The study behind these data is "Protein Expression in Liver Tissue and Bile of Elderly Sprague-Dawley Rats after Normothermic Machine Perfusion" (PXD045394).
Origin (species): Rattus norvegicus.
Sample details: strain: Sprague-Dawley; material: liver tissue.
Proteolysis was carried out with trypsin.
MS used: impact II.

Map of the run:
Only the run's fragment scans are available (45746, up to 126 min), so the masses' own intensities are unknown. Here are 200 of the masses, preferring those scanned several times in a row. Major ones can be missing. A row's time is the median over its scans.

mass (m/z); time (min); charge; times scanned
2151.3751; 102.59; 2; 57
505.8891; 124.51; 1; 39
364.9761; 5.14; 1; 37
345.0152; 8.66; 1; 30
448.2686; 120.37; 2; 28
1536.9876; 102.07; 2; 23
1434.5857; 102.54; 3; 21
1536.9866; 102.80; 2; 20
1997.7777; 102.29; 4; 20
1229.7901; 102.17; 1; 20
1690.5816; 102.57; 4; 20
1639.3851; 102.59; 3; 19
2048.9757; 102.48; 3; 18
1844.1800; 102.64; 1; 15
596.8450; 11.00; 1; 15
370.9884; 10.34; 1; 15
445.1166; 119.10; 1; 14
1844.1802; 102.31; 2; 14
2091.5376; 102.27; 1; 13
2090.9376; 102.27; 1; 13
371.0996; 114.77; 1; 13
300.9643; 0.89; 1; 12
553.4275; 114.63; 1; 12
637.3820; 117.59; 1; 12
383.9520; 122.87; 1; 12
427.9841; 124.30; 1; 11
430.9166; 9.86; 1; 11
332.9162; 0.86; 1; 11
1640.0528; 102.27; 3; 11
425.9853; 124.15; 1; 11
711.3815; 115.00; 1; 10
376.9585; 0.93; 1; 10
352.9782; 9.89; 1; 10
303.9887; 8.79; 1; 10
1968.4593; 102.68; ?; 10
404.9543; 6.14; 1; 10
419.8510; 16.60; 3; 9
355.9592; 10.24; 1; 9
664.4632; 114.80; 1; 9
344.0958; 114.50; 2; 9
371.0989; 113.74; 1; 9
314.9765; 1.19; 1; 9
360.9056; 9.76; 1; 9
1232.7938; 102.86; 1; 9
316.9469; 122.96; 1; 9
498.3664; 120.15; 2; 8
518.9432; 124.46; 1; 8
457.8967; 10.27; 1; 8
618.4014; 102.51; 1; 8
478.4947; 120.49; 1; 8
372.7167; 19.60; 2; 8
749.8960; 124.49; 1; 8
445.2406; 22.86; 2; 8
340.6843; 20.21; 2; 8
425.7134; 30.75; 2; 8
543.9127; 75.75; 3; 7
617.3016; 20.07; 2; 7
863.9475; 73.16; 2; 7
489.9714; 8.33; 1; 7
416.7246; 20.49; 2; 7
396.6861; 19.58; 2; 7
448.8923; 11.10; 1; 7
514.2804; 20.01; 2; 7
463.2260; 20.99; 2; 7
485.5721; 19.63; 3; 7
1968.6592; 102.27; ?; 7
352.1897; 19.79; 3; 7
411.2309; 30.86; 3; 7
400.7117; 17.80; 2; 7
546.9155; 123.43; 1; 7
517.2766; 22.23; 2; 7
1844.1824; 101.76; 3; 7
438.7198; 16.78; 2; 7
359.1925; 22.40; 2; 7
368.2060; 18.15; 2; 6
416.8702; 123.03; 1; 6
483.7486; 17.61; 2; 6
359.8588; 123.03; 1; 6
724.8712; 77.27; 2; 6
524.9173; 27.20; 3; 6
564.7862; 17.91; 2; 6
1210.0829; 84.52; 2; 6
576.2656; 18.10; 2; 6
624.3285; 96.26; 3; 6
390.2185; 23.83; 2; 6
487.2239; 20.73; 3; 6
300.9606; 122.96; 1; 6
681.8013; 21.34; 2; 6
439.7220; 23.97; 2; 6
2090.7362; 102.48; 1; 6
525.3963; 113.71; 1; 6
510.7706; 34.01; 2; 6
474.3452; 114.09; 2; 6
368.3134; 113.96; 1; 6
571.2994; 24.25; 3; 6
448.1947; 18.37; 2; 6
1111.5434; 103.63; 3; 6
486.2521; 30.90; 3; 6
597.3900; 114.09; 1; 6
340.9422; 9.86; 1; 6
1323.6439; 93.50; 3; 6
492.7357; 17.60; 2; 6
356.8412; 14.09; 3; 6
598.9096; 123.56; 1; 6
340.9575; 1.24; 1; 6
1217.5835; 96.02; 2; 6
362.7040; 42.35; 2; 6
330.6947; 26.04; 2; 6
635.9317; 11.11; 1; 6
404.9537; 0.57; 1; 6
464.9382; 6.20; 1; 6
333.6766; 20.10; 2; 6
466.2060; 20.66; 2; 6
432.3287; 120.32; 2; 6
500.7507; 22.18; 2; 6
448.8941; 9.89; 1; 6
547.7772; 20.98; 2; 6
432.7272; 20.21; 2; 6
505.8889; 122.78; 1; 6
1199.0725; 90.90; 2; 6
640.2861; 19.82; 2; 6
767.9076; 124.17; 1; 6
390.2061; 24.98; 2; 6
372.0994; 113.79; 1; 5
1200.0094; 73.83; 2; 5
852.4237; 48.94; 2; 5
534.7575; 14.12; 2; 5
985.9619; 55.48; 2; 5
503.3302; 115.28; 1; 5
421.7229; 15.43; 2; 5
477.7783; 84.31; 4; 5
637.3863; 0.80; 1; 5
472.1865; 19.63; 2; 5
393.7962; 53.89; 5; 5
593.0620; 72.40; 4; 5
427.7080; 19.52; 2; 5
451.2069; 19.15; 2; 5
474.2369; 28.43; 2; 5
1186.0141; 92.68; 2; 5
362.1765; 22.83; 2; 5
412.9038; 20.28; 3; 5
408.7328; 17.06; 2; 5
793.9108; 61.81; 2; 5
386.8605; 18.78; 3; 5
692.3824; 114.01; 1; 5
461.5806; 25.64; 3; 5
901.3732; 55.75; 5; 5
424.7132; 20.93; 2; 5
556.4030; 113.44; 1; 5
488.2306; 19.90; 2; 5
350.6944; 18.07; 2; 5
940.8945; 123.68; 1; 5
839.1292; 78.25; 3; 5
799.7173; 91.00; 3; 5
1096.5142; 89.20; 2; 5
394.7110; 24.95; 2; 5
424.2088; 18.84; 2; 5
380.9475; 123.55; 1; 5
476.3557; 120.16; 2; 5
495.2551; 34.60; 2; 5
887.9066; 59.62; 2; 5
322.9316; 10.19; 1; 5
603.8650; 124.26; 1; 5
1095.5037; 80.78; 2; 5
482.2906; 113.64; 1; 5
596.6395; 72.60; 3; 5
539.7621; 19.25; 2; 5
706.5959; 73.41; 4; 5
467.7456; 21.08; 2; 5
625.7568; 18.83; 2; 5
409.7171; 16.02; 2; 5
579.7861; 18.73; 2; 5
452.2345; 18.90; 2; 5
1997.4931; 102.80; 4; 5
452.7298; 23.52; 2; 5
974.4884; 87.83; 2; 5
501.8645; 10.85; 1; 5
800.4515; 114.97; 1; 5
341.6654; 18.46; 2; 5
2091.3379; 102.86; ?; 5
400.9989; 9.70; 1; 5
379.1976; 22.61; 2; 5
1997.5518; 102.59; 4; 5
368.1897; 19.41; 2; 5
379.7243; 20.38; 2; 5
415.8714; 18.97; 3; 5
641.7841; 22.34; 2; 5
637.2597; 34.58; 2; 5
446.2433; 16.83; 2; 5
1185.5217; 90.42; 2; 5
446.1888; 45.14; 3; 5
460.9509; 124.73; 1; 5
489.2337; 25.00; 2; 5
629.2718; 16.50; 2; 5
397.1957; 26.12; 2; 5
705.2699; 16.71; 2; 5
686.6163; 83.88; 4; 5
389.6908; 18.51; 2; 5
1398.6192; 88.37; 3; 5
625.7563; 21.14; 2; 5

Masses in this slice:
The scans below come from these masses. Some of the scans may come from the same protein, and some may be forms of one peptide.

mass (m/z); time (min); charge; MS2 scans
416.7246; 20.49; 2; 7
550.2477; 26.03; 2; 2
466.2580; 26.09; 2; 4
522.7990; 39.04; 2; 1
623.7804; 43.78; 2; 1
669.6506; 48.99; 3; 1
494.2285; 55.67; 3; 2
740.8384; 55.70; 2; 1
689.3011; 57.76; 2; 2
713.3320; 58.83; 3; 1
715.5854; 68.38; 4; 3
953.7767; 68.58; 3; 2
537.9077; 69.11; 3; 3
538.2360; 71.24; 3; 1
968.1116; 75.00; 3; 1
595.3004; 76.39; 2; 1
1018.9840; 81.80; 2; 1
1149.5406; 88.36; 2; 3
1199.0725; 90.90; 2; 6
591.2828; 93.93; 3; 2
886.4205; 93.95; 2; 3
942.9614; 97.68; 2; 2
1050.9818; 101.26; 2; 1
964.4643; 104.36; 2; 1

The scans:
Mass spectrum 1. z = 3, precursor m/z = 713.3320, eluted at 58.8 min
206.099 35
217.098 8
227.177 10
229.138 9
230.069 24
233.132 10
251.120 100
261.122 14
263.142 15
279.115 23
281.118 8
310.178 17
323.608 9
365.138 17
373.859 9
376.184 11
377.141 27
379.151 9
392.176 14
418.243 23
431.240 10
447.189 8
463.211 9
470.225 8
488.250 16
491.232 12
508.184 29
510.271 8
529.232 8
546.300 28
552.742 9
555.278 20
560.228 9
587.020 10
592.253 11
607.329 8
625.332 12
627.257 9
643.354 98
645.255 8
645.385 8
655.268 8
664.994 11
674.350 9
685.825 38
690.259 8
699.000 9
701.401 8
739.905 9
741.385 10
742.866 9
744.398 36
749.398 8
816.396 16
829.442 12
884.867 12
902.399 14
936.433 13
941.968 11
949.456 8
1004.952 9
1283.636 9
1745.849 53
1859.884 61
Peak assignments:
- a2, 251.120
- b2, 279.115
- y2, 310.178
- internal-DFL, 376.184
- b4, 508.184
- y9^2+, 555.278
- y12^2+, 685.825
- y11, 1283.636
- y15, 1745.849
- y16, 1859.884
Candidate: MFNDFLSSSSDKQNNLYK [55%]; another sequence or form [45%]
From: Hydroxymethylglutaryl-CoA synthase, mitochondrial (Hmgcs2, P22791), if the peptide is right

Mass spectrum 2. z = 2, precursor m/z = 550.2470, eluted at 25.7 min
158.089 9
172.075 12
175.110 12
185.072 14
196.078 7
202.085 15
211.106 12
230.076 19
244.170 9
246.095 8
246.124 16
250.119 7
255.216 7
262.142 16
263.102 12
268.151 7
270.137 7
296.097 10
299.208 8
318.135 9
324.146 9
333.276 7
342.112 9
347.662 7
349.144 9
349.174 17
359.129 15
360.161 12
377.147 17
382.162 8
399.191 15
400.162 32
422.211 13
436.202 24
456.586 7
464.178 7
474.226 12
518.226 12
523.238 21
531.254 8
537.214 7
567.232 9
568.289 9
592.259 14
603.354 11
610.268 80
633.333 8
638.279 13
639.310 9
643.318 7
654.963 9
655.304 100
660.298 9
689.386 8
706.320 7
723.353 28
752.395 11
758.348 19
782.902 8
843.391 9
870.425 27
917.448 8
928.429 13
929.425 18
Peak assignments:
- a2, 202.085
- b2, 230.076
- y2, 262.142
- y3, 349.174
- b3, 377.147
- y4, 436.202
- y5, 523.238
- y6-H2O, 592.259
- y6, 610.268
- y7-NH3, 706.320
- y7, 723.353
- y8, 870.425
Candidate: NDFLSSSSDK [99%]
From: Hydroxymethylglutaryl-CoA synthase, mitochondrial (Hmgcs2, P22791)

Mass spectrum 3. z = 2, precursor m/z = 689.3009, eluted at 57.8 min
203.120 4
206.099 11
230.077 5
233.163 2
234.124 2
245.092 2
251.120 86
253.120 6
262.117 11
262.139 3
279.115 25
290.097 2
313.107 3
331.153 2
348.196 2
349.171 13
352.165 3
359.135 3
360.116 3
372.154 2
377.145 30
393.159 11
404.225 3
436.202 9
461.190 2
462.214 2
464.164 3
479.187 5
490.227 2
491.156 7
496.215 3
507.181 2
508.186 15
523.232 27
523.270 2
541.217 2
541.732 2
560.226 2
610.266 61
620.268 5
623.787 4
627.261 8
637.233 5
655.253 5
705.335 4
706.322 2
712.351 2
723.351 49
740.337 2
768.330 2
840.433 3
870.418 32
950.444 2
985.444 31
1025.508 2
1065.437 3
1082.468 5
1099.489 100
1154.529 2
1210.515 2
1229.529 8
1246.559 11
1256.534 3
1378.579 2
Compared with scan 2, this peptide measures about 278.11 Da heavier. Recurring here: scan 2's y2, y3, y4, y5, y6, y7 and y8. Shifted by that mass: that scan's b2 to 508.186 (b4 here), b3 to 655.253 (b5 here).
Peak assignments:
- internal-ND, 230.077
- internal-FN-CO, 234.124
- a2, 251.120
- internal-FN, 262.117
- y2, 262.139
- b2, 279.115
- internal-SSD, 290.097
- y3, 349.171
- internal-FND, 377.145
- b3, 393.159
- y4, 436.202
- internal-NDFL, 490.227
- b4-NH3, 491.156
- b4, 508.186
- y5, 523.232
- y10-NH3^2+, 541.732
- y6, 610.266
- y11^2+, 623.787
- a5, 627.261
- b5, 655.253
- y7-H2O, 705.335
- y7-NH3, 706.322
- y7, 723.351
- a6, 740.337
- b6, 768.330
- y8, 870.418
- y9, 985.444
- y10-NH3, 1082.468
- y10, 1099.489
- y11-NH3, 1229.529
- y11, 1246.559
Candidate: MFNDFLSSSSDK [99%]
From: Hydroxymethylglutaryl-CoA synthase, mitochondrial (Hmgcs2, P22791)

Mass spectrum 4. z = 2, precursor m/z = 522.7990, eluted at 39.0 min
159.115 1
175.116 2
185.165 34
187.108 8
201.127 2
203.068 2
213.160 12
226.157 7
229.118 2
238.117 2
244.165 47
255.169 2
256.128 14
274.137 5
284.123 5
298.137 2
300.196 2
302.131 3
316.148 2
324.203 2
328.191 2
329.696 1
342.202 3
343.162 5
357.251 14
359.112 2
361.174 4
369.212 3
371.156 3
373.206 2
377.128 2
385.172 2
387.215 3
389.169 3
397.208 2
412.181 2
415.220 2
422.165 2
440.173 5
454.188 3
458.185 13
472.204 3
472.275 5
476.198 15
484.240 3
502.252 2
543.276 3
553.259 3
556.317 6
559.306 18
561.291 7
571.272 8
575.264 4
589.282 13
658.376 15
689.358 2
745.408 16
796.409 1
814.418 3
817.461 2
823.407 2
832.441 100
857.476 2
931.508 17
Peak assignments:
- a2, 185.165
- internal-VS, 187.108
- b2, 213.160
- internal-DL, 229.118
- y2, 244.165
- internal-VSS-H2O, 256.128
- internal-VSS, 274.137
- internal-SDL-H2O, 298.137
- b3, 300.196
- internal-SDL, 316.148
- y6^2+, 329.696
- y3, 357.251
- internal-SSVS, 361.174
- b4-H2O, 369.212
- y7^2+, 373.206
- internal-SVSD, 389.169
- internal-VSDL, 415.220
- y4, 472.275
- y5, 559.306
- y6, 658.376
- y7, 745.408
- y8-H2O, 814.418
- y8, 832.441
- y9, 931.508
Candidate: LVSSVSDLPK [99%]
From: Hydroxymethylglutaryl-CoA synthase, mitochondrial (Hmgcs2, P22791)

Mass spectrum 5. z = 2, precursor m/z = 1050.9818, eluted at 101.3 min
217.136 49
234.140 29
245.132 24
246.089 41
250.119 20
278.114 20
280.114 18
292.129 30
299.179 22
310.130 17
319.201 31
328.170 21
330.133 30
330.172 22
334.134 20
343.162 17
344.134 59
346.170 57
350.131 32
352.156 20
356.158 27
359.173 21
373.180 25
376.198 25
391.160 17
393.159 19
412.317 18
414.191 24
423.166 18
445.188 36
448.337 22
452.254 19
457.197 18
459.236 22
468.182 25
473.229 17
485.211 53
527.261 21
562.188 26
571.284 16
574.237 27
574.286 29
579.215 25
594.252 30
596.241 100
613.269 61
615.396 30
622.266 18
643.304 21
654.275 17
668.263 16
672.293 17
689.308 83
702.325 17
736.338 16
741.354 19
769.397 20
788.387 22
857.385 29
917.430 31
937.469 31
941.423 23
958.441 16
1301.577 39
Peak assignments:
- b5-NH3, 468.182
- b5, 485.211
- b6-NH3, 596.241
- b6, 613.269
- b8, 857.385
- b9-NH3, 941.423
- b9, 958.441
- b12, 1301.577
Candidate: QAGNNQPFTLDDVQYMIF [75%]; another sequence or form [25%]
From: Hydroxymethylglutaryl-CoA synthase, mitochondrial (Hmgcs2, P22791), if the peptide is right

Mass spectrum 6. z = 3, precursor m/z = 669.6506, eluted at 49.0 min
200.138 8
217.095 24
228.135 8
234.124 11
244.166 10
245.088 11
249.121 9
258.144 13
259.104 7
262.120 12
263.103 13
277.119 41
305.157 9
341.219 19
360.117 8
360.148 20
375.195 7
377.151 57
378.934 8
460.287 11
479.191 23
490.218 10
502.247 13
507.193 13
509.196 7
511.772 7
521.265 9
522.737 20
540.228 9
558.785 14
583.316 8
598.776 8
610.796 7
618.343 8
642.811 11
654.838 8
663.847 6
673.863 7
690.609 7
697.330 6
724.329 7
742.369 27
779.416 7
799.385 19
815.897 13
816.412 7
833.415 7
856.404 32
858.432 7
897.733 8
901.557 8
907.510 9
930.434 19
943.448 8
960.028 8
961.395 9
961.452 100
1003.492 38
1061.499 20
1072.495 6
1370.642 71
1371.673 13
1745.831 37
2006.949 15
Peak assignments:
- a2, 234.124
- b2-NH3, 245.088
- b2, 262.120
- b3-NH3, 360.117
- b3, 377.151
- b4-NH3, 507.193
- y8^2+, 511.772
- b6, 724.329
- y13^2+, 742.369
- y6, 779.416
- y14^2+, 815.897
- y7, 907.510
- y16^2+, 930.434
- y12, 1370.642
- y15, 1745.831
- parent, 2006.949
Candidate: FNDFLSSSSDKQNNLYK [99%]
From: Hydroxymethylglutaryl-CoA synthase, mitochondrial (Hmgcs2, P22791)

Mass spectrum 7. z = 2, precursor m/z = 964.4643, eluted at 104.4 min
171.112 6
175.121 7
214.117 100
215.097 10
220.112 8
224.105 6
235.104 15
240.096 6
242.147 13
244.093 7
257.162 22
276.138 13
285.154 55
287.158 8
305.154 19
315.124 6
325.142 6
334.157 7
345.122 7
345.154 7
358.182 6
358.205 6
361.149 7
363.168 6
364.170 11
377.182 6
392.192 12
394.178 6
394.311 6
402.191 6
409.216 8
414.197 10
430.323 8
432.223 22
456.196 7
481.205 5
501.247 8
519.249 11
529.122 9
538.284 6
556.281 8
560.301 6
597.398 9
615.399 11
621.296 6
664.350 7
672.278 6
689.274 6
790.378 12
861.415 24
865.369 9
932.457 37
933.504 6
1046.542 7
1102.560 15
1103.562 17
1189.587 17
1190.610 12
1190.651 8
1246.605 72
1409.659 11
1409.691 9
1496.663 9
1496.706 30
Peak assignments:
- internal-GL, 171.112
- y1, 175.121
- b2, 214.117
- internal-FS, 235.104
- internal-GLA, 242.147
- a3, 257.162
- b3, 285.154
- y2-NH3, 305.154
- internal-AASF, 377.182
- y3-NH3, 392.192
- y3, 409.216
- b4, 432.223
- b5-H2O, 501.247
- b5, 519.249
- y4-H2O, 538.284
- y4, 556.281
- y6, 790.378
- y7, 861.415
- b9-H2O, 865.369
- y8, 932.457
- y10, 1102.560
- y10 iso1, 1103.562
- y11, 1189.587
- y12, 1246.605
- y13, 1409.691
- y14, 1496.706
Candidate: (+43.01)-IGAFSYGSGLAASFFSFR [85%]; another sequence or form [15%]
From: Hydroxymethylglutaryl-CoA synthase, mitochondrial (Hmgcs2, P22791)

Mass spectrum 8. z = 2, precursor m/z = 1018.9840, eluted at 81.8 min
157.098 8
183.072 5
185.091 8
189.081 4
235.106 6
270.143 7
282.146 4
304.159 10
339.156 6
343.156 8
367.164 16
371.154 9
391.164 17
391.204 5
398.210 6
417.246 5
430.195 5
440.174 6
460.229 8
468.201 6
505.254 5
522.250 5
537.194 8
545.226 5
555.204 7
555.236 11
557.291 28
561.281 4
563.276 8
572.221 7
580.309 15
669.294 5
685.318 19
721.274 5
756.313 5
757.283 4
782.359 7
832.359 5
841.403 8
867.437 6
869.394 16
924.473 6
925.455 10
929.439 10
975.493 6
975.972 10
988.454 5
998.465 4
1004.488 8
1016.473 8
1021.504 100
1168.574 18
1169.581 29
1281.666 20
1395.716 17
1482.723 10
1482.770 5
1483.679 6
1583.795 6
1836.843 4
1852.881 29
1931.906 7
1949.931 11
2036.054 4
Peak assignments:
- a2, 157.098
- b2, 185.091
- b3, 282.146
- y2, 304.159
- internal-PGDT, 371.154
- y3, 417.246
- b6, 555.236
- y4-NH3, 563.276
- y4, 580.309
- b8, 756.313
- y14-NH3^2+, 841.403
- y6, 867.437
- b9, 869.394
- y7, 924.473
- y17^2+, 975.493
- b10-H2O, 998.465
- y8-NH3, 1004.488
- b10, 1016.473
- y8, 1021.504
- y9, 1168.574
- y10, 1281.666
- y11, 1395.716
- y12, 1482.723
- y13, 1583.795
- y16, 1852.881
- y17-H2O, 1931.906
- y17, 1949.931
Candidate: SPPGDTSNLFPGTWYLER [99%]
From: Hydroxymethylglutaryl-CoA synthase, mitochondrial (Hmgcs2, P22791)

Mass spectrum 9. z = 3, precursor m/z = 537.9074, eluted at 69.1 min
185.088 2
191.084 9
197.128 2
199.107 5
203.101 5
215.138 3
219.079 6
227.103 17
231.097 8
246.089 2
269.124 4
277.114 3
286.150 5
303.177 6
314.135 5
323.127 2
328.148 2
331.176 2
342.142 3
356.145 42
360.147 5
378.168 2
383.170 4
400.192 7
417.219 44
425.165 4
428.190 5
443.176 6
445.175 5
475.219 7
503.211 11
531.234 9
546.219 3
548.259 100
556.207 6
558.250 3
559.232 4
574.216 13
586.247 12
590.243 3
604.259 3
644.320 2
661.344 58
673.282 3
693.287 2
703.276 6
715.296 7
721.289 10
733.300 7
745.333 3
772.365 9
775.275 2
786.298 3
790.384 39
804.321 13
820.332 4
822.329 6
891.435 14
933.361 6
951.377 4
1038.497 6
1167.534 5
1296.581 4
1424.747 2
Peak assignments:
- a2, 191.084
- internal-PE-CO, 199.107
- internal-TE-CO, 203.101
- b2, 219.079
- internal-PE, 227.103
- internal-TE, 231.097
- internal-MN, 246.089
- y2-NH3, 286.150
- y2, 303.177
- internal-SPE, 314.135
- y5^2+, 331.176
- internal-PEE, 356.145
- y3-NH3, 400.192
- y3, 417.219
- internal-SPEE, 443.176
- b4, 445.175
- internal-TEIM, 475.219
- internal-PEEF, 503.211
- y4-NH3, 531.234
- a5, 546.219
- y4, 548.259
- b5-H2O, 556.207
- b5, 574.216
- internal-PEEFT, 604.259
- y5-NH3, 644.320
- y5, 661.344
- a6, 693.287
- b6-H2O, 703.276
- b6, 721.289
- internal-PEEFTE, 733.300
- y6-H2O, 772.365
- y6, 790.384
- b7-H2O, 804.321
- b7, 822.329
- y7, 891.435
- b8-H2O, 933.361
- b8, 951.377
- y8, 1038.497
- y9, 1167.534
- y10, 1296.581
Candidate: MSPEEFTEIMNQR [99%]
From: Hydroxymethylglutaryl-CoA synthase, mitochondrial (Hmgcs2, P22791)

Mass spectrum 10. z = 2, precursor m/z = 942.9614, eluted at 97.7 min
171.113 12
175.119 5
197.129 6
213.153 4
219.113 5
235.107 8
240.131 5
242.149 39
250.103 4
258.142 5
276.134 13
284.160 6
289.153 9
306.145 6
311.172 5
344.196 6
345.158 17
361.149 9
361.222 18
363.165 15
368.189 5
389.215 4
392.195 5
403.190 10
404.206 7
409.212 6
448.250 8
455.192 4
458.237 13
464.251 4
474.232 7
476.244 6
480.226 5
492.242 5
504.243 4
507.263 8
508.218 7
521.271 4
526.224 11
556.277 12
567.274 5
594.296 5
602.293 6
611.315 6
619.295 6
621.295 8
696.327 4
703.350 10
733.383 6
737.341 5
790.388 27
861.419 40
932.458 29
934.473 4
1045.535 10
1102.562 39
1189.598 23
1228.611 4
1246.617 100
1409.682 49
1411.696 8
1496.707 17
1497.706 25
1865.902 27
Compared with scan 7, the neutral mass is about 43.01 Da lighter. Recurring here: that scan's y6, y7, y8, y10, y11, y12, y13 and y14. Moved by the same mass: scan 7's b2 to 171.113, b3 to 242.149, b4 to 389.215, b5 to 476.244.
Peak assignments:
- b2, 171.113
- y1, 175.119
- internal-AF, 219.113
- internal-FS, 235.107
- internal-SGL-H2O, 240.131
- b3, 242.149
- internal-SGL, 258.142
- internal-GAF, 276.134
- internal-AFS, 306.145
- a4, 361.222
- internal-GAFS, 363.165
- b4, 389.215
- y3-NH3, 392.195
- y3, 409.212
- a5, 448.250
- internal-FSYG, 455.192
- b5-H2O, 458.237
- b5, 476.244
- b6-H2O, 621.295
- b7, 696.327
- y5, 703.350
- y6, 790.388
- y7, 861.419
- y8, 932.458
- y9, 1045.535
- y10, 1102.562
- y11, 1189.598
- y12-H2O, 1228.611
- y12, 1246.617
- y13, 1409.682
- y14, 1496.707
- y14 iso1, 1497.706
Candidate: IGAFSYGSGLAASFFSFR [99%]
From: Hydroxymethylglutaryl-CoA synthase, mitochondrial (Hmgcs2, P22791)

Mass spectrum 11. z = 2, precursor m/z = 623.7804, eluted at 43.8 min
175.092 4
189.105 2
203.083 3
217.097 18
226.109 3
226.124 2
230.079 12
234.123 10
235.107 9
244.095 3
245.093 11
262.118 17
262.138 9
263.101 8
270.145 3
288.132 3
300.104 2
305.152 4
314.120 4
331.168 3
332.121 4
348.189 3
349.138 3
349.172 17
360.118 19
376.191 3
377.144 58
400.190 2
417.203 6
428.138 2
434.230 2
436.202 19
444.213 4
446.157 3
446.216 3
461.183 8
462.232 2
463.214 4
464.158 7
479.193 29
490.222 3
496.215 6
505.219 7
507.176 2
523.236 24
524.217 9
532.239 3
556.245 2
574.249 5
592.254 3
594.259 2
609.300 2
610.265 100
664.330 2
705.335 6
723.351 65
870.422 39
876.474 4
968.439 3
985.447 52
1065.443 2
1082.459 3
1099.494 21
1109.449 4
Compared with scan 3, the neutral mass is about 131.04 Da lighter. The peaks in common include scan 3's y3, y4, y5, y6, y7, y8, y9 and y10. Moved by the same mass: scan 3's b3 to 262.118 (b2 here), b4 to 377.144 (b3 here), b5 to 524.217 (b4 here).
Peak assignments:
- internal-ND, 230.079
- a2, 234.123
- internal-DF-CO, 235.107
- b2-NH3, 245.093
- b2, 262.118
- y2, 262.138
- internal-DF, 263.101
- y3-H2O, 331.168
- internal-FLS, 348.189
- internal-SSSS, 349.138
- y3, 349.172
- b3-NH3, 360.118
- b3, 377.144
- y4, 436.202
- a4, 496.215
- y5-H2O, 505.219
- y5, 523.236
- b4, 524.217
- y6-H2O, 592.254
- y6, 610.265
- y7-H2O, 705.335
- y7, 723.351
- y8, 870.422
- y9, 985.447
- b10-H2O, 1082.459
- y10, 1099.494
Candidate: FNDFLSSSSDK [99%]
From: Hydroxymethylglutaryl-CoA synthase, mitochondrial (Hmgcs2, P22791)

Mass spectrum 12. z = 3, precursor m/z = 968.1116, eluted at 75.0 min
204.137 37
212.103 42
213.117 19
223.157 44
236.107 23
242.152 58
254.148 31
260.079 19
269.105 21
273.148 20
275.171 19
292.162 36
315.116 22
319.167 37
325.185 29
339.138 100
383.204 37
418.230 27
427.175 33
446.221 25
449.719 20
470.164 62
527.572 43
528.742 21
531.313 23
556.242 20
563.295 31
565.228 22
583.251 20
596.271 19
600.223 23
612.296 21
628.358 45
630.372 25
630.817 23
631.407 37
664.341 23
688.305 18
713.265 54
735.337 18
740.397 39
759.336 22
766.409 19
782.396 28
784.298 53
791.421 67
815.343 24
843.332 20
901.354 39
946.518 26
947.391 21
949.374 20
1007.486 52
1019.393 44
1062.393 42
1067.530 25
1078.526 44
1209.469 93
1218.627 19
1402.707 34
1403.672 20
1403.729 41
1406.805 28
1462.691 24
Peak assignments:
- y2, 204.137
- y3, 319.167
- internal-PNL, 325.185
- b3, 339.138
- y4, 418.230
- y5, 531.313
- internal-PNLASE, 612.296
- y6, 628.358
- b6, 713.265
- b7, 784.298
- y7, 791.421
- y9, 1007.486
- b9, 1062.393
- y10, 1078.526
- b10, 1209.469
- y13, 1402.707
Candidate: (+43.01)-GTHMENAYDFYKPNLASEYPLVDGK [65%]; another sequence or form [35%]
From: Hydroxymethylglutaryl-CoA synthase, mitochondrial (Hmgcs2, P22791), if the peptide is right

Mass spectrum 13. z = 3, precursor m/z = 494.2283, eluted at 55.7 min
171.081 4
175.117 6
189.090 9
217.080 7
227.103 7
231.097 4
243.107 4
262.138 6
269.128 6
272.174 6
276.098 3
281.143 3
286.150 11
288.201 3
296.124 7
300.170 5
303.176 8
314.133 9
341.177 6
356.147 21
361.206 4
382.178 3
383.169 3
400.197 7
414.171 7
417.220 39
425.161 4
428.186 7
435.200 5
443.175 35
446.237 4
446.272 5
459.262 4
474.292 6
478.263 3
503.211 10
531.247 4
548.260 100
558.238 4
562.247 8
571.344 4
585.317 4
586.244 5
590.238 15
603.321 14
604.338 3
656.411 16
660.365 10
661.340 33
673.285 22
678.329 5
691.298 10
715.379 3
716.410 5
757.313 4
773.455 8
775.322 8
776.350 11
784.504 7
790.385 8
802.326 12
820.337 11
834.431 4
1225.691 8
Relative to scan 9, the neutral mass is about 131.04 Da lighter. The peaks in common include that scan's y2, y3, y4, y5 and y6. Shifted by that mass: scan 9's b4 to 314.133 (b3 here), b5 to 443.175 (b4 here), b6 to 590.238 (b5 here), b7 to 691.298 (b6 here), b8 to 820.337 (b7 here).
Peak assignments:
- y1, 175.117
- internal-PE, 227.103
- internal-TE, 231.097
- internal-NQ, 243.107
- y2-NH3, 286.150
- b3-H2O, 296.124
- y2, 303.176
- b3, 314.133
- y3-NH3, 400.197
- y3, 417.220
- b4-H2O, 425.161
- b4, 443.175
- internal-PEEF, 503.211
- y4, 548.260
- a5, 562.247
- b5, 590.238
- y5, 661.340
- b6-H2O, 673.285
- b6, 691.298
- y6, 790.385
- b7-H2O, 802.326
- b7, 820.337
Candidate: SPEEFTEIMNQR [99%]
From: Hydroxymethylglutaryl-CoA synthase, mitochondrial (Hmgcs2, P22791)

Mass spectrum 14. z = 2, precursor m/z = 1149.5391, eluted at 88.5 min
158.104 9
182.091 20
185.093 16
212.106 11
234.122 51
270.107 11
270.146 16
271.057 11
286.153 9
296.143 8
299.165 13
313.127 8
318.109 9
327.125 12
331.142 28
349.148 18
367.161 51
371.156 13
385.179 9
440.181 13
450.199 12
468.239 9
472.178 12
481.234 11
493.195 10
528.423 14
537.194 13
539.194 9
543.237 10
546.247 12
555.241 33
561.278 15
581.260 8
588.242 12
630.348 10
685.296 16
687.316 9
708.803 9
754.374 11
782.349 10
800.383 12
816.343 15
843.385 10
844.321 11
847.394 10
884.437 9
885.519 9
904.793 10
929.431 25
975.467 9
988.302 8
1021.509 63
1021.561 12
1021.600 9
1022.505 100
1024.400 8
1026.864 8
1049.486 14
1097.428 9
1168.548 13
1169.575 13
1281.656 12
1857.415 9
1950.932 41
Compared with scan 8, the neutral mass is about 261.11 Da heavier. The peaks in common include scan 8's y8 and y10. Shifted by that mass: scan 8's b6 to 816.343 (b8 here).
Peak assignments:
- a2, 234.122
- internal-PGD, 270.107
- y2-H2O, 286.153
- b3-H2O, 331.142
- b3, 349.148
- internal-PPGD, 367.161
- internal-PGDT, 371.156
- internal-PPGDTS, 555.241
- b8, 816.343
- y17^2+, 975.467
- y8, 1021.509
- y10, 1281.656
Candidate: NFSPPGDTSNLFPGTWYLER [60%]; another sequence or form [40%]
From: Hydroxymethylglutaryl-CoA synthase, mitochondrial (Hmgcs2, P22791), if the peptide is right

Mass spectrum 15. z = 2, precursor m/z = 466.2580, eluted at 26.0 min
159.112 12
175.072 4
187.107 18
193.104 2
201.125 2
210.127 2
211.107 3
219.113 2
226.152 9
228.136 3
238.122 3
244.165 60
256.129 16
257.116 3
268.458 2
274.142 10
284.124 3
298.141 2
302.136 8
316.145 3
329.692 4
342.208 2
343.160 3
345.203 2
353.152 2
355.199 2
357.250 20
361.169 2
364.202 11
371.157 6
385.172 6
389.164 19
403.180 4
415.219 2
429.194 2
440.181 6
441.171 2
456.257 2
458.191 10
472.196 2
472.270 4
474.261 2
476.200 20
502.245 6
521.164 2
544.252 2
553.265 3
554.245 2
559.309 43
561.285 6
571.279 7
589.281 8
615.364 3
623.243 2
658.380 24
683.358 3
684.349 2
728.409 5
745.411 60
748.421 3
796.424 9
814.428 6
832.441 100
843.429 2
Relative to scan 4, the neutral mass is about 113.08 Da lighter. Shared peaks include scan 4's y2, y3, y4, y5, y6, y6^2+, y7 and y8.
Peak assignments:
- a2, 159.112
- internal-SS, 175.072
- b2, 187.107
- y2, 244.165
- b3-H2O, 256.129
- b3, 274.142
- internal-VSD-H2O, 284.124
- internal-VSD, 302.136
- y6^2+, 329.692
- b4-H2O, 355.199
- y3, 357.250
- internal-SSVS, 361.169
- y7-H2O^2+, 364.202
- internal-SVSD, 389.164
- internal-VSDL, 415.219
- y4, 472.270
- y5, 559.309
- y6, 658.380
- y7, 745.411
- y8-H2O, 814.428
- y8, 832.441
Candidate: VSSVSDLPK [99%]
From: Hydroxymethylglutaryl-CoA synthase, mitochondrial (Hmgcs2, P22791)

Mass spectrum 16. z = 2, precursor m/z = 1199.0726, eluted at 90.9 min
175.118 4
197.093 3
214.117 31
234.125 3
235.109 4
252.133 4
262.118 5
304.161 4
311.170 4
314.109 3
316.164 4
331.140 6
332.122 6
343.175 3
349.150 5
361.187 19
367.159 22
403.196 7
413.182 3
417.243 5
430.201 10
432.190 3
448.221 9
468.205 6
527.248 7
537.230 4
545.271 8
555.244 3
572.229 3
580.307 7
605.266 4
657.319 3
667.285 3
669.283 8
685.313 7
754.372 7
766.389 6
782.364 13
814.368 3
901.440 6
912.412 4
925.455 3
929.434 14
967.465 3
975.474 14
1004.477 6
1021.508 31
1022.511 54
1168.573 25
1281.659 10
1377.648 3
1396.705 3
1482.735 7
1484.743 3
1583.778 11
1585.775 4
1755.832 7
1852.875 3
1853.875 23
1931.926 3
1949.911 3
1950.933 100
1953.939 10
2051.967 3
Against scan 8, this peptide measures about 360.18 Da heavier. The peaks in common include scan 8's y8, y9, y10, y12, y13, y16, y17 and y17^2+. Shifted by that mass: that scan's b2 to 545.271 (b5 here).
Peak assignments:
- y1, 175.118
- b2-NH3, 197.093
- b2, 214.117
- internal-PPG, 252.133
- y2, 304.161
- internal-NFS-H2O, 331.140
- b3-H2O, 343.175
- internal-NFS, 349.150
- b3, 361.187
- internal-PPGD, 367.159
- internal-FPGT, 403.196
- y3, 417.243
- b4-H2O, 430.201
- b4, 448.221
- internal-PPGDT, 468.205
- b5, 545.271
- internal-PGDTSN, 572.229
- y4, 580.307
- internal-PGTWY, 605.266
- y5, 766.389
- b8, 814.368
- y17^2+, 975.474
- y8-NH3, 1004.477
- y8, 1021.508
- y9, 1168.573
- y10, 1281.659
- y12, 1482.735
- y13, 1583.778
- y15, 1755.832
- y16, 1852.875
- y17-H2O, 1931.926
- y17, 1949.911
Candidate: VNFSPPGDTSNLFPGTWYLER [99%]
From: Hydroxymethylglutaryl-CoA synthase, mitochondrial (Hmgcs2, P22791)

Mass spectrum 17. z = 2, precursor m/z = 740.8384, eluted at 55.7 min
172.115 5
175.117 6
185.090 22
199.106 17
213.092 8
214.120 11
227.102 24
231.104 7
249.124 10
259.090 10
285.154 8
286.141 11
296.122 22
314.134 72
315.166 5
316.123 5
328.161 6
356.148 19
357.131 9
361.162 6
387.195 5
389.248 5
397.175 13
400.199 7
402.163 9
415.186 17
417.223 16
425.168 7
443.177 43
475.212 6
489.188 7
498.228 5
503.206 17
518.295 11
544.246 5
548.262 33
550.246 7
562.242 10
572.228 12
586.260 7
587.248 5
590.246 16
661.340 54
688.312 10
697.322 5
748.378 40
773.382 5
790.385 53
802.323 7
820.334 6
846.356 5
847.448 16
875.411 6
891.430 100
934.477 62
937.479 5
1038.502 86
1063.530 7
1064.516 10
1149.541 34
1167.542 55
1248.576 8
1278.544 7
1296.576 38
Same neutral mass as scan 13, at another charge and at about the same time. Shared peaks include scan 13's b4, b5, b7, y1, y3, y4, y5 and y6.
Peak assignments:
- y1, 175.117
- b2, 185.090
- internal-PE-CO, 199.106
- internal-PE, 227.102
- internal-FT, 249.124
- internal-EE, 259.090
- a3, 286.141
- b3-H2O, 296.122
- b3, 314.134
- y3-NH3, 400.199
- y3, 417.223
- b4-H2O, 425.168
- b4, 443.177
- y4, 548.262
- b5-H2O, 572.228
- b5, 590.246
- y5, 661.340
- y11-H2O^2+, 688.312
- y11^2+, 697.322
- y6, 790.385
- b7-H2O, 802.323
- b7, 820.334
- y7, 891.430
- y8, 1038.502
- y9-H2O, 1149.541
- y9, 1167.542
- y10, 1296.576
Candidate: SPEEFTEIMNQR [99%]
From: Hydroxymethylglutaryl-CoA synthase, mitochondrial (Hmgcs2, P22791)

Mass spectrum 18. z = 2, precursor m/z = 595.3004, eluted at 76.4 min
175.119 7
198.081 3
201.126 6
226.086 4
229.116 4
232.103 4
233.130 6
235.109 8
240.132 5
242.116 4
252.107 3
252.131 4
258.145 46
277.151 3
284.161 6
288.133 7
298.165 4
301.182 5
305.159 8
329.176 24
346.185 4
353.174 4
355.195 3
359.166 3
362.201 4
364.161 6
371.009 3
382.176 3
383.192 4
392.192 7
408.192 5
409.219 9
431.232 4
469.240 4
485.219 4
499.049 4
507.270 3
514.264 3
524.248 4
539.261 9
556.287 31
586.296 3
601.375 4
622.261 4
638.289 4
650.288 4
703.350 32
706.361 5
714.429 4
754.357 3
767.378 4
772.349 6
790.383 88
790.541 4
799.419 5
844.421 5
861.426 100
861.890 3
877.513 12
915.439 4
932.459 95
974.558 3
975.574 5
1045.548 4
Relative to scan 10, the neutral mass is about 695.32 Da lighter. Recurring here: scan 10's y1, y3, y5, y6, y7, y8 and y9.
Peak assignments:
- y1, 175.119
- internal-SF, 235.109
- b3-H2O, 240.132
- b3, 258.145
- y2-NH3, 305.159
- b4, 329.176
- internal-SFF, 382.176
- y3-NH3, 392.192
- y3, 409.219
- b6-H2O, 469.240
- y9-H2O^2+, 514.264
- y4-NH3, 539.261
- y4, 556.287
- parent-H2O^2+, 586.296
- y5, 703.350
- y6, 790.383
- y7, 861.426
- y8-NH3, 915.439
- y8, 932.459
- y9, 1045.548
Candidate: SGLAASFFSFR [99%]
From: Hydroxymethylglutaryl-CoA synthase, mitochondrial (Hmgcs2, P22791)

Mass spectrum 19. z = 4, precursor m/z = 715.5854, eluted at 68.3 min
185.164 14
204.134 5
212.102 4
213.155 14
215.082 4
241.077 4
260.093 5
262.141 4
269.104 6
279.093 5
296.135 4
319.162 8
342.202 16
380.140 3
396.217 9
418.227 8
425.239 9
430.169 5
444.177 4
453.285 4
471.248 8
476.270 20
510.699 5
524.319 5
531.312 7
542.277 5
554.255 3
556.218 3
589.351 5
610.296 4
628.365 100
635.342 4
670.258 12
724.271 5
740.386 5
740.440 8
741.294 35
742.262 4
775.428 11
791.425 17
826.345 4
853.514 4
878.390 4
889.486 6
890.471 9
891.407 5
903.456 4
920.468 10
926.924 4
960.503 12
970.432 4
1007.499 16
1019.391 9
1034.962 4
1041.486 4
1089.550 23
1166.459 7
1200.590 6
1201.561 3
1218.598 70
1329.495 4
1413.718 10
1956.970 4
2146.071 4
Peak assignments:
- y2, 204.134
- internal-PN, 212.102
- internal-HM, 269.104
- b3, 296.135
- y3, 319.162
- y7^2+, 396.217
- y4, 418.227
- internal-PLVD, 425.239
- b8-NH3^2+, 444.177
- y5, 531.312
- b5, 556.218
- y6, 628.365
- b6, 670.258
- b7-NH3, 724.271
- b7, 741.294
- y7, 791.425
- b14-NH3^2+, 826.345
- b15^2+, 891.407
- y8-NH3, 903.456
- y8, 920.468
- b16^2+, 926.924
- b17^2+, 970.432
- y9, 1007.499
- b9, 1019.391
- b18^2+, 1034.962
- b10, 1166.459
- b11, 1329.495
Candidate: GTHMENAYDFYKPNLASEYPLVDGK [99%]
From: Hydroxymethylglutaryl-CoA synthase, mitochondrial (Hmgcs2, P22791)

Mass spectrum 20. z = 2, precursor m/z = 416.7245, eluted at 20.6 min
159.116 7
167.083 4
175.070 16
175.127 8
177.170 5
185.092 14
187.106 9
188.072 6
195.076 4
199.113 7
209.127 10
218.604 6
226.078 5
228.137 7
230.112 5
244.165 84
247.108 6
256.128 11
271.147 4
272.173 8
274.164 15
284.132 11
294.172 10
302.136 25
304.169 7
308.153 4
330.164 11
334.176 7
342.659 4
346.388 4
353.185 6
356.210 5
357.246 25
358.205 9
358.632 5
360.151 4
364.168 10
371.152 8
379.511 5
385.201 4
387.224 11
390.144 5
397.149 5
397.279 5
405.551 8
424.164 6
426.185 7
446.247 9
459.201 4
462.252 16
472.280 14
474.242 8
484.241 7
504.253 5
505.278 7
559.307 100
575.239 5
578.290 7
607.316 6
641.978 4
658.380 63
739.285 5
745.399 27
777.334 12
Compared with scan 15, this peptide measures about 99.07 Da lighter. Shared peaks include scan 15's y2, y3, y4, y5, y6 and y7. Moved by the same mass: that scan's b3 to 175.070 (b2 here).
Peak assignments:
- b2, 175.070
- internal-SV, 187.106
- y2, 244.165
- b3-H2O, 256.128
- y5-H2O^2+, 271.147
- internal-VSD, 302.136
- y3, 357.246
- y4, 472.280
- y5, 559.307
- y6, 658.380
- y7, 745.399
Candidate: SSVSDLPK [99%]
From: Hydroxymethylglutaryl-CoA synthase, mitochondrial (Hmgcs2, P22791)

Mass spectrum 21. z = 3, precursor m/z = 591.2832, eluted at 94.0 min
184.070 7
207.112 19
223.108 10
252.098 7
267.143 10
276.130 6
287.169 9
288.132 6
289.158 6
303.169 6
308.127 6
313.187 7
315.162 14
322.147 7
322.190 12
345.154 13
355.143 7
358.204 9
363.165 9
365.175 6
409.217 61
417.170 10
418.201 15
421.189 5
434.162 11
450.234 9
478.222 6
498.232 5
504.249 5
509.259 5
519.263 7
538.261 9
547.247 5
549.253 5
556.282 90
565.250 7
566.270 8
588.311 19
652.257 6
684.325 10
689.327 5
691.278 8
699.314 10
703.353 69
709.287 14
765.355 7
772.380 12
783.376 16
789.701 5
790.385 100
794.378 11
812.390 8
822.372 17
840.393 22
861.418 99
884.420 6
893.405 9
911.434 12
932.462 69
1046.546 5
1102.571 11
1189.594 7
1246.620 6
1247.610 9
Relative to scan 10, the neutral mass is about 113.08 Da lighter. The peaks in common include scan 10's y3, y5, y6, y7, y8, y10, y11 and y12. Shifted by that mass: scan 10's b4 to 276.130 (b3 here), b5 to 363.165 (b4 here).
Peak assignments:
- b3, 276.130
- internal-GLAA, 313.187
- y2, 322.190
- b4-H2O, 345.154
- b4, 363.165
- y3, 409.217
- y4, 556.282
- b6-H2O, 565.250
- y5, 703.353
- b8-H2O, 709.287
- y6-H2O, 772.380
- y6, 790.385
- a9, 812.390
- b9-H2O, 822.372
- b9, 840.393
- y7, 861.418
- b10-H2O, 893.405
- b10, 911.434
- y8, 932.462
- y10, 1102.571
- y11, 1189.594
- y12, 1246.620
Candidate: GAFSYGSGLAASFFSFR [99%]
From: Hydroxymethylglutaryl-CoA synthase, mitochondrial (Hmgcs2, P22791)

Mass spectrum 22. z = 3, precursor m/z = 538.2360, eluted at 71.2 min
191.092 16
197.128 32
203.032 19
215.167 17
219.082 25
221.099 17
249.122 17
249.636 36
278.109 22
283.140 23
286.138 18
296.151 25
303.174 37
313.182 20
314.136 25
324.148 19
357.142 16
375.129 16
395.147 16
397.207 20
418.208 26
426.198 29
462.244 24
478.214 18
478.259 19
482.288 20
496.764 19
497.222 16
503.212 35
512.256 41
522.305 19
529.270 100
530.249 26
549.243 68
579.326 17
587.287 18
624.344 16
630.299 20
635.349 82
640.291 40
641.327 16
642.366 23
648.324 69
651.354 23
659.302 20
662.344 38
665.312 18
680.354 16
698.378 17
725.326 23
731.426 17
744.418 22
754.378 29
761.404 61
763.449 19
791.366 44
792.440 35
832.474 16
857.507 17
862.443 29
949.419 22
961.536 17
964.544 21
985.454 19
Relative to scan 9, the neutral mass is about 0.99 Da heavier. The peaks in common include that scan's b2 and y2. Moved by the same mass: scan 9's y3 to 418.208, y4 to 549.243, y6 to 791.366.
Peak assignments:
- b2, 219.082
- y2, 303.174
- y3, 418.208
- y4, 549.243
- y10-H2O^2+, 640.291
- y6, 791.366
Candidate: MSPEEFTEIMN(+0.98)QR [55%]; another sequence or form [45%]
From: Hydroxymethylglutaryl-CoA synthase, mitochondrial (Hmgcs2, P22791), if the peptide is right

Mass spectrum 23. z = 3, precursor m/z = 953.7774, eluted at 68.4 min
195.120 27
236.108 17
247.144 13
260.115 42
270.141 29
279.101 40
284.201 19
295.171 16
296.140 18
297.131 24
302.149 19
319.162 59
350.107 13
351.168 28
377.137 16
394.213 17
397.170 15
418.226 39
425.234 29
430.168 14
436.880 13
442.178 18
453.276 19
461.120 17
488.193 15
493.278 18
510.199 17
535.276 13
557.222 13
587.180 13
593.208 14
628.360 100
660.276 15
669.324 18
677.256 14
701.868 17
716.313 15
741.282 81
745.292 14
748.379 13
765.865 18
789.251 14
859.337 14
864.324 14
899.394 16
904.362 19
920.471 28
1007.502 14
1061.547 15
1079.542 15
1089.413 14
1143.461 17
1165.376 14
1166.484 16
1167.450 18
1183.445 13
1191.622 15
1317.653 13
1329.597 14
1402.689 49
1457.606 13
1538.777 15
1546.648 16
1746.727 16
The same neutral mass as scan 19, in a different charge state and at about the same time. The peaks in common include scan 19's b3, y3, y4, y6, y8 and y9.
Peak assignments:
- b3, 296.140
- y3, 319.162
- y4, 418.226
- b9^2+, 510.199
- y6, 628.360
- y13^2+, 701.868
- b8, 904.362
- y8, 920.471
- y9, 1007.502
- y11, 1191.622
- b12, 1457.606
Candidate: GTHMENAYDFYKPNLASEYPLVDGK [90%]
From: Hydroxymethylglutaryl-CoA synthase, mitochondrial (Hmgcs2, P22791)

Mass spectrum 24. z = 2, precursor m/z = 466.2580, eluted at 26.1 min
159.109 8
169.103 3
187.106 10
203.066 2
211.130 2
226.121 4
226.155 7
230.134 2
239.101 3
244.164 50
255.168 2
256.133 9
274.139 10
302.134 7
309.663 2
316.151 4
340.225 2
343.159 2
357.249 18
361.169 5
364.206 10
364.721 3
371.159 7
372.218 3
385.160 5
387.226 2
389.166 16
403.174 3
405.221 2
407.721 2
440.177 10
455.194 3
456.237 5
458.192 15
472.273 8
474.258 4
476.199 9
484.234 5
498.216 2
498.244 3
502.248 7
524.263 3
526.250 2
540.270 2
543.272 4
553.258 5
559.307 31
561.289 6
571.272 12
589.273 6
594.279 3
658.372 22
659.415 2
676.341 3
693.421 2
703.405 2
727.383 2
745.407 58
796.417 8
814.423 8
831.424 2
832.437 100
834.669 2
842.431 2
Same precursor as scan 15 and at about the same time. Recurring here: scan 15's b3, y2, y3, y4, y5, y6, y7 and y8.
Peak assignments:
- b2, 187.106
- internal-SD, 203.066
- y2-H2O, 226.155
- y2, 244.164
- b3, 274.139
- internal-VSD, 302.134
- internal-SDL, 316.151
- y3-NH3, 340.225
- y3, 357.249
- internal-SSVS, 361.169
- y7-H2O^2+, 364.206
- internal-SVSD, 389.166
- y8-H2O^2+, 407.721
- y4, 472.273
- y5, 559.307
- y6, 658.372
- y7, 745.407
- y8-H2O, 814.423
- y8, 832.437
Candidate: VSSVSDLPK [99%]
From: Hydroxymethylglutaryl-CoA synthase, mitochondrial (Hmgcs2, P22791)

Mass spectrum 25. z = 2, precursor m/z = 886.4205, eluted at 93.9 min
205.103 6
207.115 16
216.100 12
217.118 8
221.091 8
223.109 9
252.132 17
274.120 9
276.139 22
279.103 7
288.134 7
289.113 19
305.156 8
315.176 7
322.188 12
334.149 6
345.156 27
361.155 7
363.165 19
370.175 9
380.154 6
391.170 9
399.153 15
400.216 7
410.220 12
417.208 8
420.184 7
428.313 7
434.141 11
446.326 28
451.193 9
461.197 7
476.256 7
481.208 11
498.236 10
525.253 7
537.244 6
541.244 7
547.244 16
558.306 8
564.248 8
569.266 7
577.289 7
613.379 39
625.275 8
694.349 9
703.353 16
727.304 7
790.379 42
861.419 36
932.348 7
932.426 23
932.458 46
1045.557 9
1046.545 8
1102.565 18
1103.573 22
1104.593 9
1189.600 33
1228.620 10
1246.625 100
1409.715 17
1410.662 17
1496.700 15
Same neutral mass as scan 21, at another charge and at about the same time. Shared peaks include that scan's y2, y5, y6, y7, y8, y10, y11 and y12.
Peak assignments:
- internal-YG, 221.091
- b3, 276.139
- y2-NH3, 305.156
- y2, 322.188
- b4-H2O, 345.156
- b4, 363.165
- y5, 703.353
- b8, 727.304
- y6, 790.379
- y7, 861.419
- y8, 932.458
- y9, 1045.557
- y10, 1102.565
- y10 iso1, 1103.573
- y11, 1189.600
- y12-H2O, 1228.620
- y12, 1246.625
- y14, 1496.700
Candidate: GAFSYGSGLAASFFSFR [99%]
From: Hydroxymethylglutaryl-CoA synthase, mitochondrial (Hmgcs2, P22791)

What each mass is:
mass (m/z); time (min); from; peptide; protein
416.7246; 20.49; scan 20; SSVSDLPK; Hmgcs2
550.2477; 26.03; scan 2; NDFLSSSSDK; Hmgcs2
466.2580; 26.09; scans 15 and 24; VSSVSDLPK; Hmgcs2
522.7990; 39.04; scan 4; LVSSVSDLPK; Hmgcs2
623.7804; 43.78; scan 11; FNDFLSSSSDK; Hmgcs2
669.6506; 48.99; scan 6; FNDFLSSSSDKQNNLYK; Hmgcs2
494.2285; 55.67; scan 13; SPEEFTEIMNQR; Hmgcs2
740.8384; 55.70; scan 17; SPEEFTEIMNQR; Hmgcs2
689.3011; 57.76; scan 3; MFNDFLSSSSDK; Hmgcs2
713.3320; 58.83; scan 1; MFNDFLSSSSDKQNNLYK (uncertain); Hmgcs2, if the peptide is right
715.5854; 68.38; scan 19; GTHMENAYDFYKPNLASEYPLVDGK; Hmgcs2
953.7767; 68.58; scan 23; GTHMENAYDFYKPNLASEYPLVDGK; Hmgcs2
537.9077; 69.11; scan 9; MSPEEFTEIMNQR; Hmgcs2
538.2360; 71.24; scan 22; MSPEEFTEIMN(+0.98)QR (uncertain); Hmgcs2, if the peptide is right
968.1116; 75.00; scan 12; (+43.01)-GTHMENAYDFYKPNLASEYPLVDGK (uncertain); Hmgcs2, if the peptide is right
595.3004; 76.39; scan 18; SGLAASFFSFR; Hmgcs2
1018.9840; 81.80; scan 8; SPPGDTSNLFPGTWYLER; Hmgcs2
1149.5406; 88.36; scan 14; NFSPPGDTSNLFPGTWYLER (uncertain); Hmgcs2, if the peptide is right
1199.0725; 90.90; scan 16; VNFSPPGDTSNLFPGTWYLER; Hmgcs2
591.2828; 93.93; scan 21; GAFSYGSGLAASFFSFR; Hmgcs2
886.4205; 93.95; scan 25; GAFSYGSGLAASFFSFR; Hmgcs2
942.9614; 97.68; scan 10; IGAFSYGSGLAASFFSFR; Hmgcs2
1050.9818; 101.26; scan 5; QAGNNQPFTLDDVQYMIF (uncertain); Hmgcs2, if the peptide is right
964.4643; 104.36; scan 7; (+43.01)-IGAFSYGSGLAASFFSFR; Hmgcs2

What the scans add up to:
- Scans 2, 3, 4, 6, 7, 8, 9, 10, 11, 13, 15, 16, 17, 18, 19, 20, 21, 23, 24 and 25: 15 peptides of Hydroxymethylglutaryl-CoA synthase, mitochondrial (Hmgcs2, P22791). These scans cover residues 232-256, 316-333, 407-424, 438-447, 455-467 and 474-494 of its 508 residues. Scans 1, 5, 12, 14 and 22 may belong here too.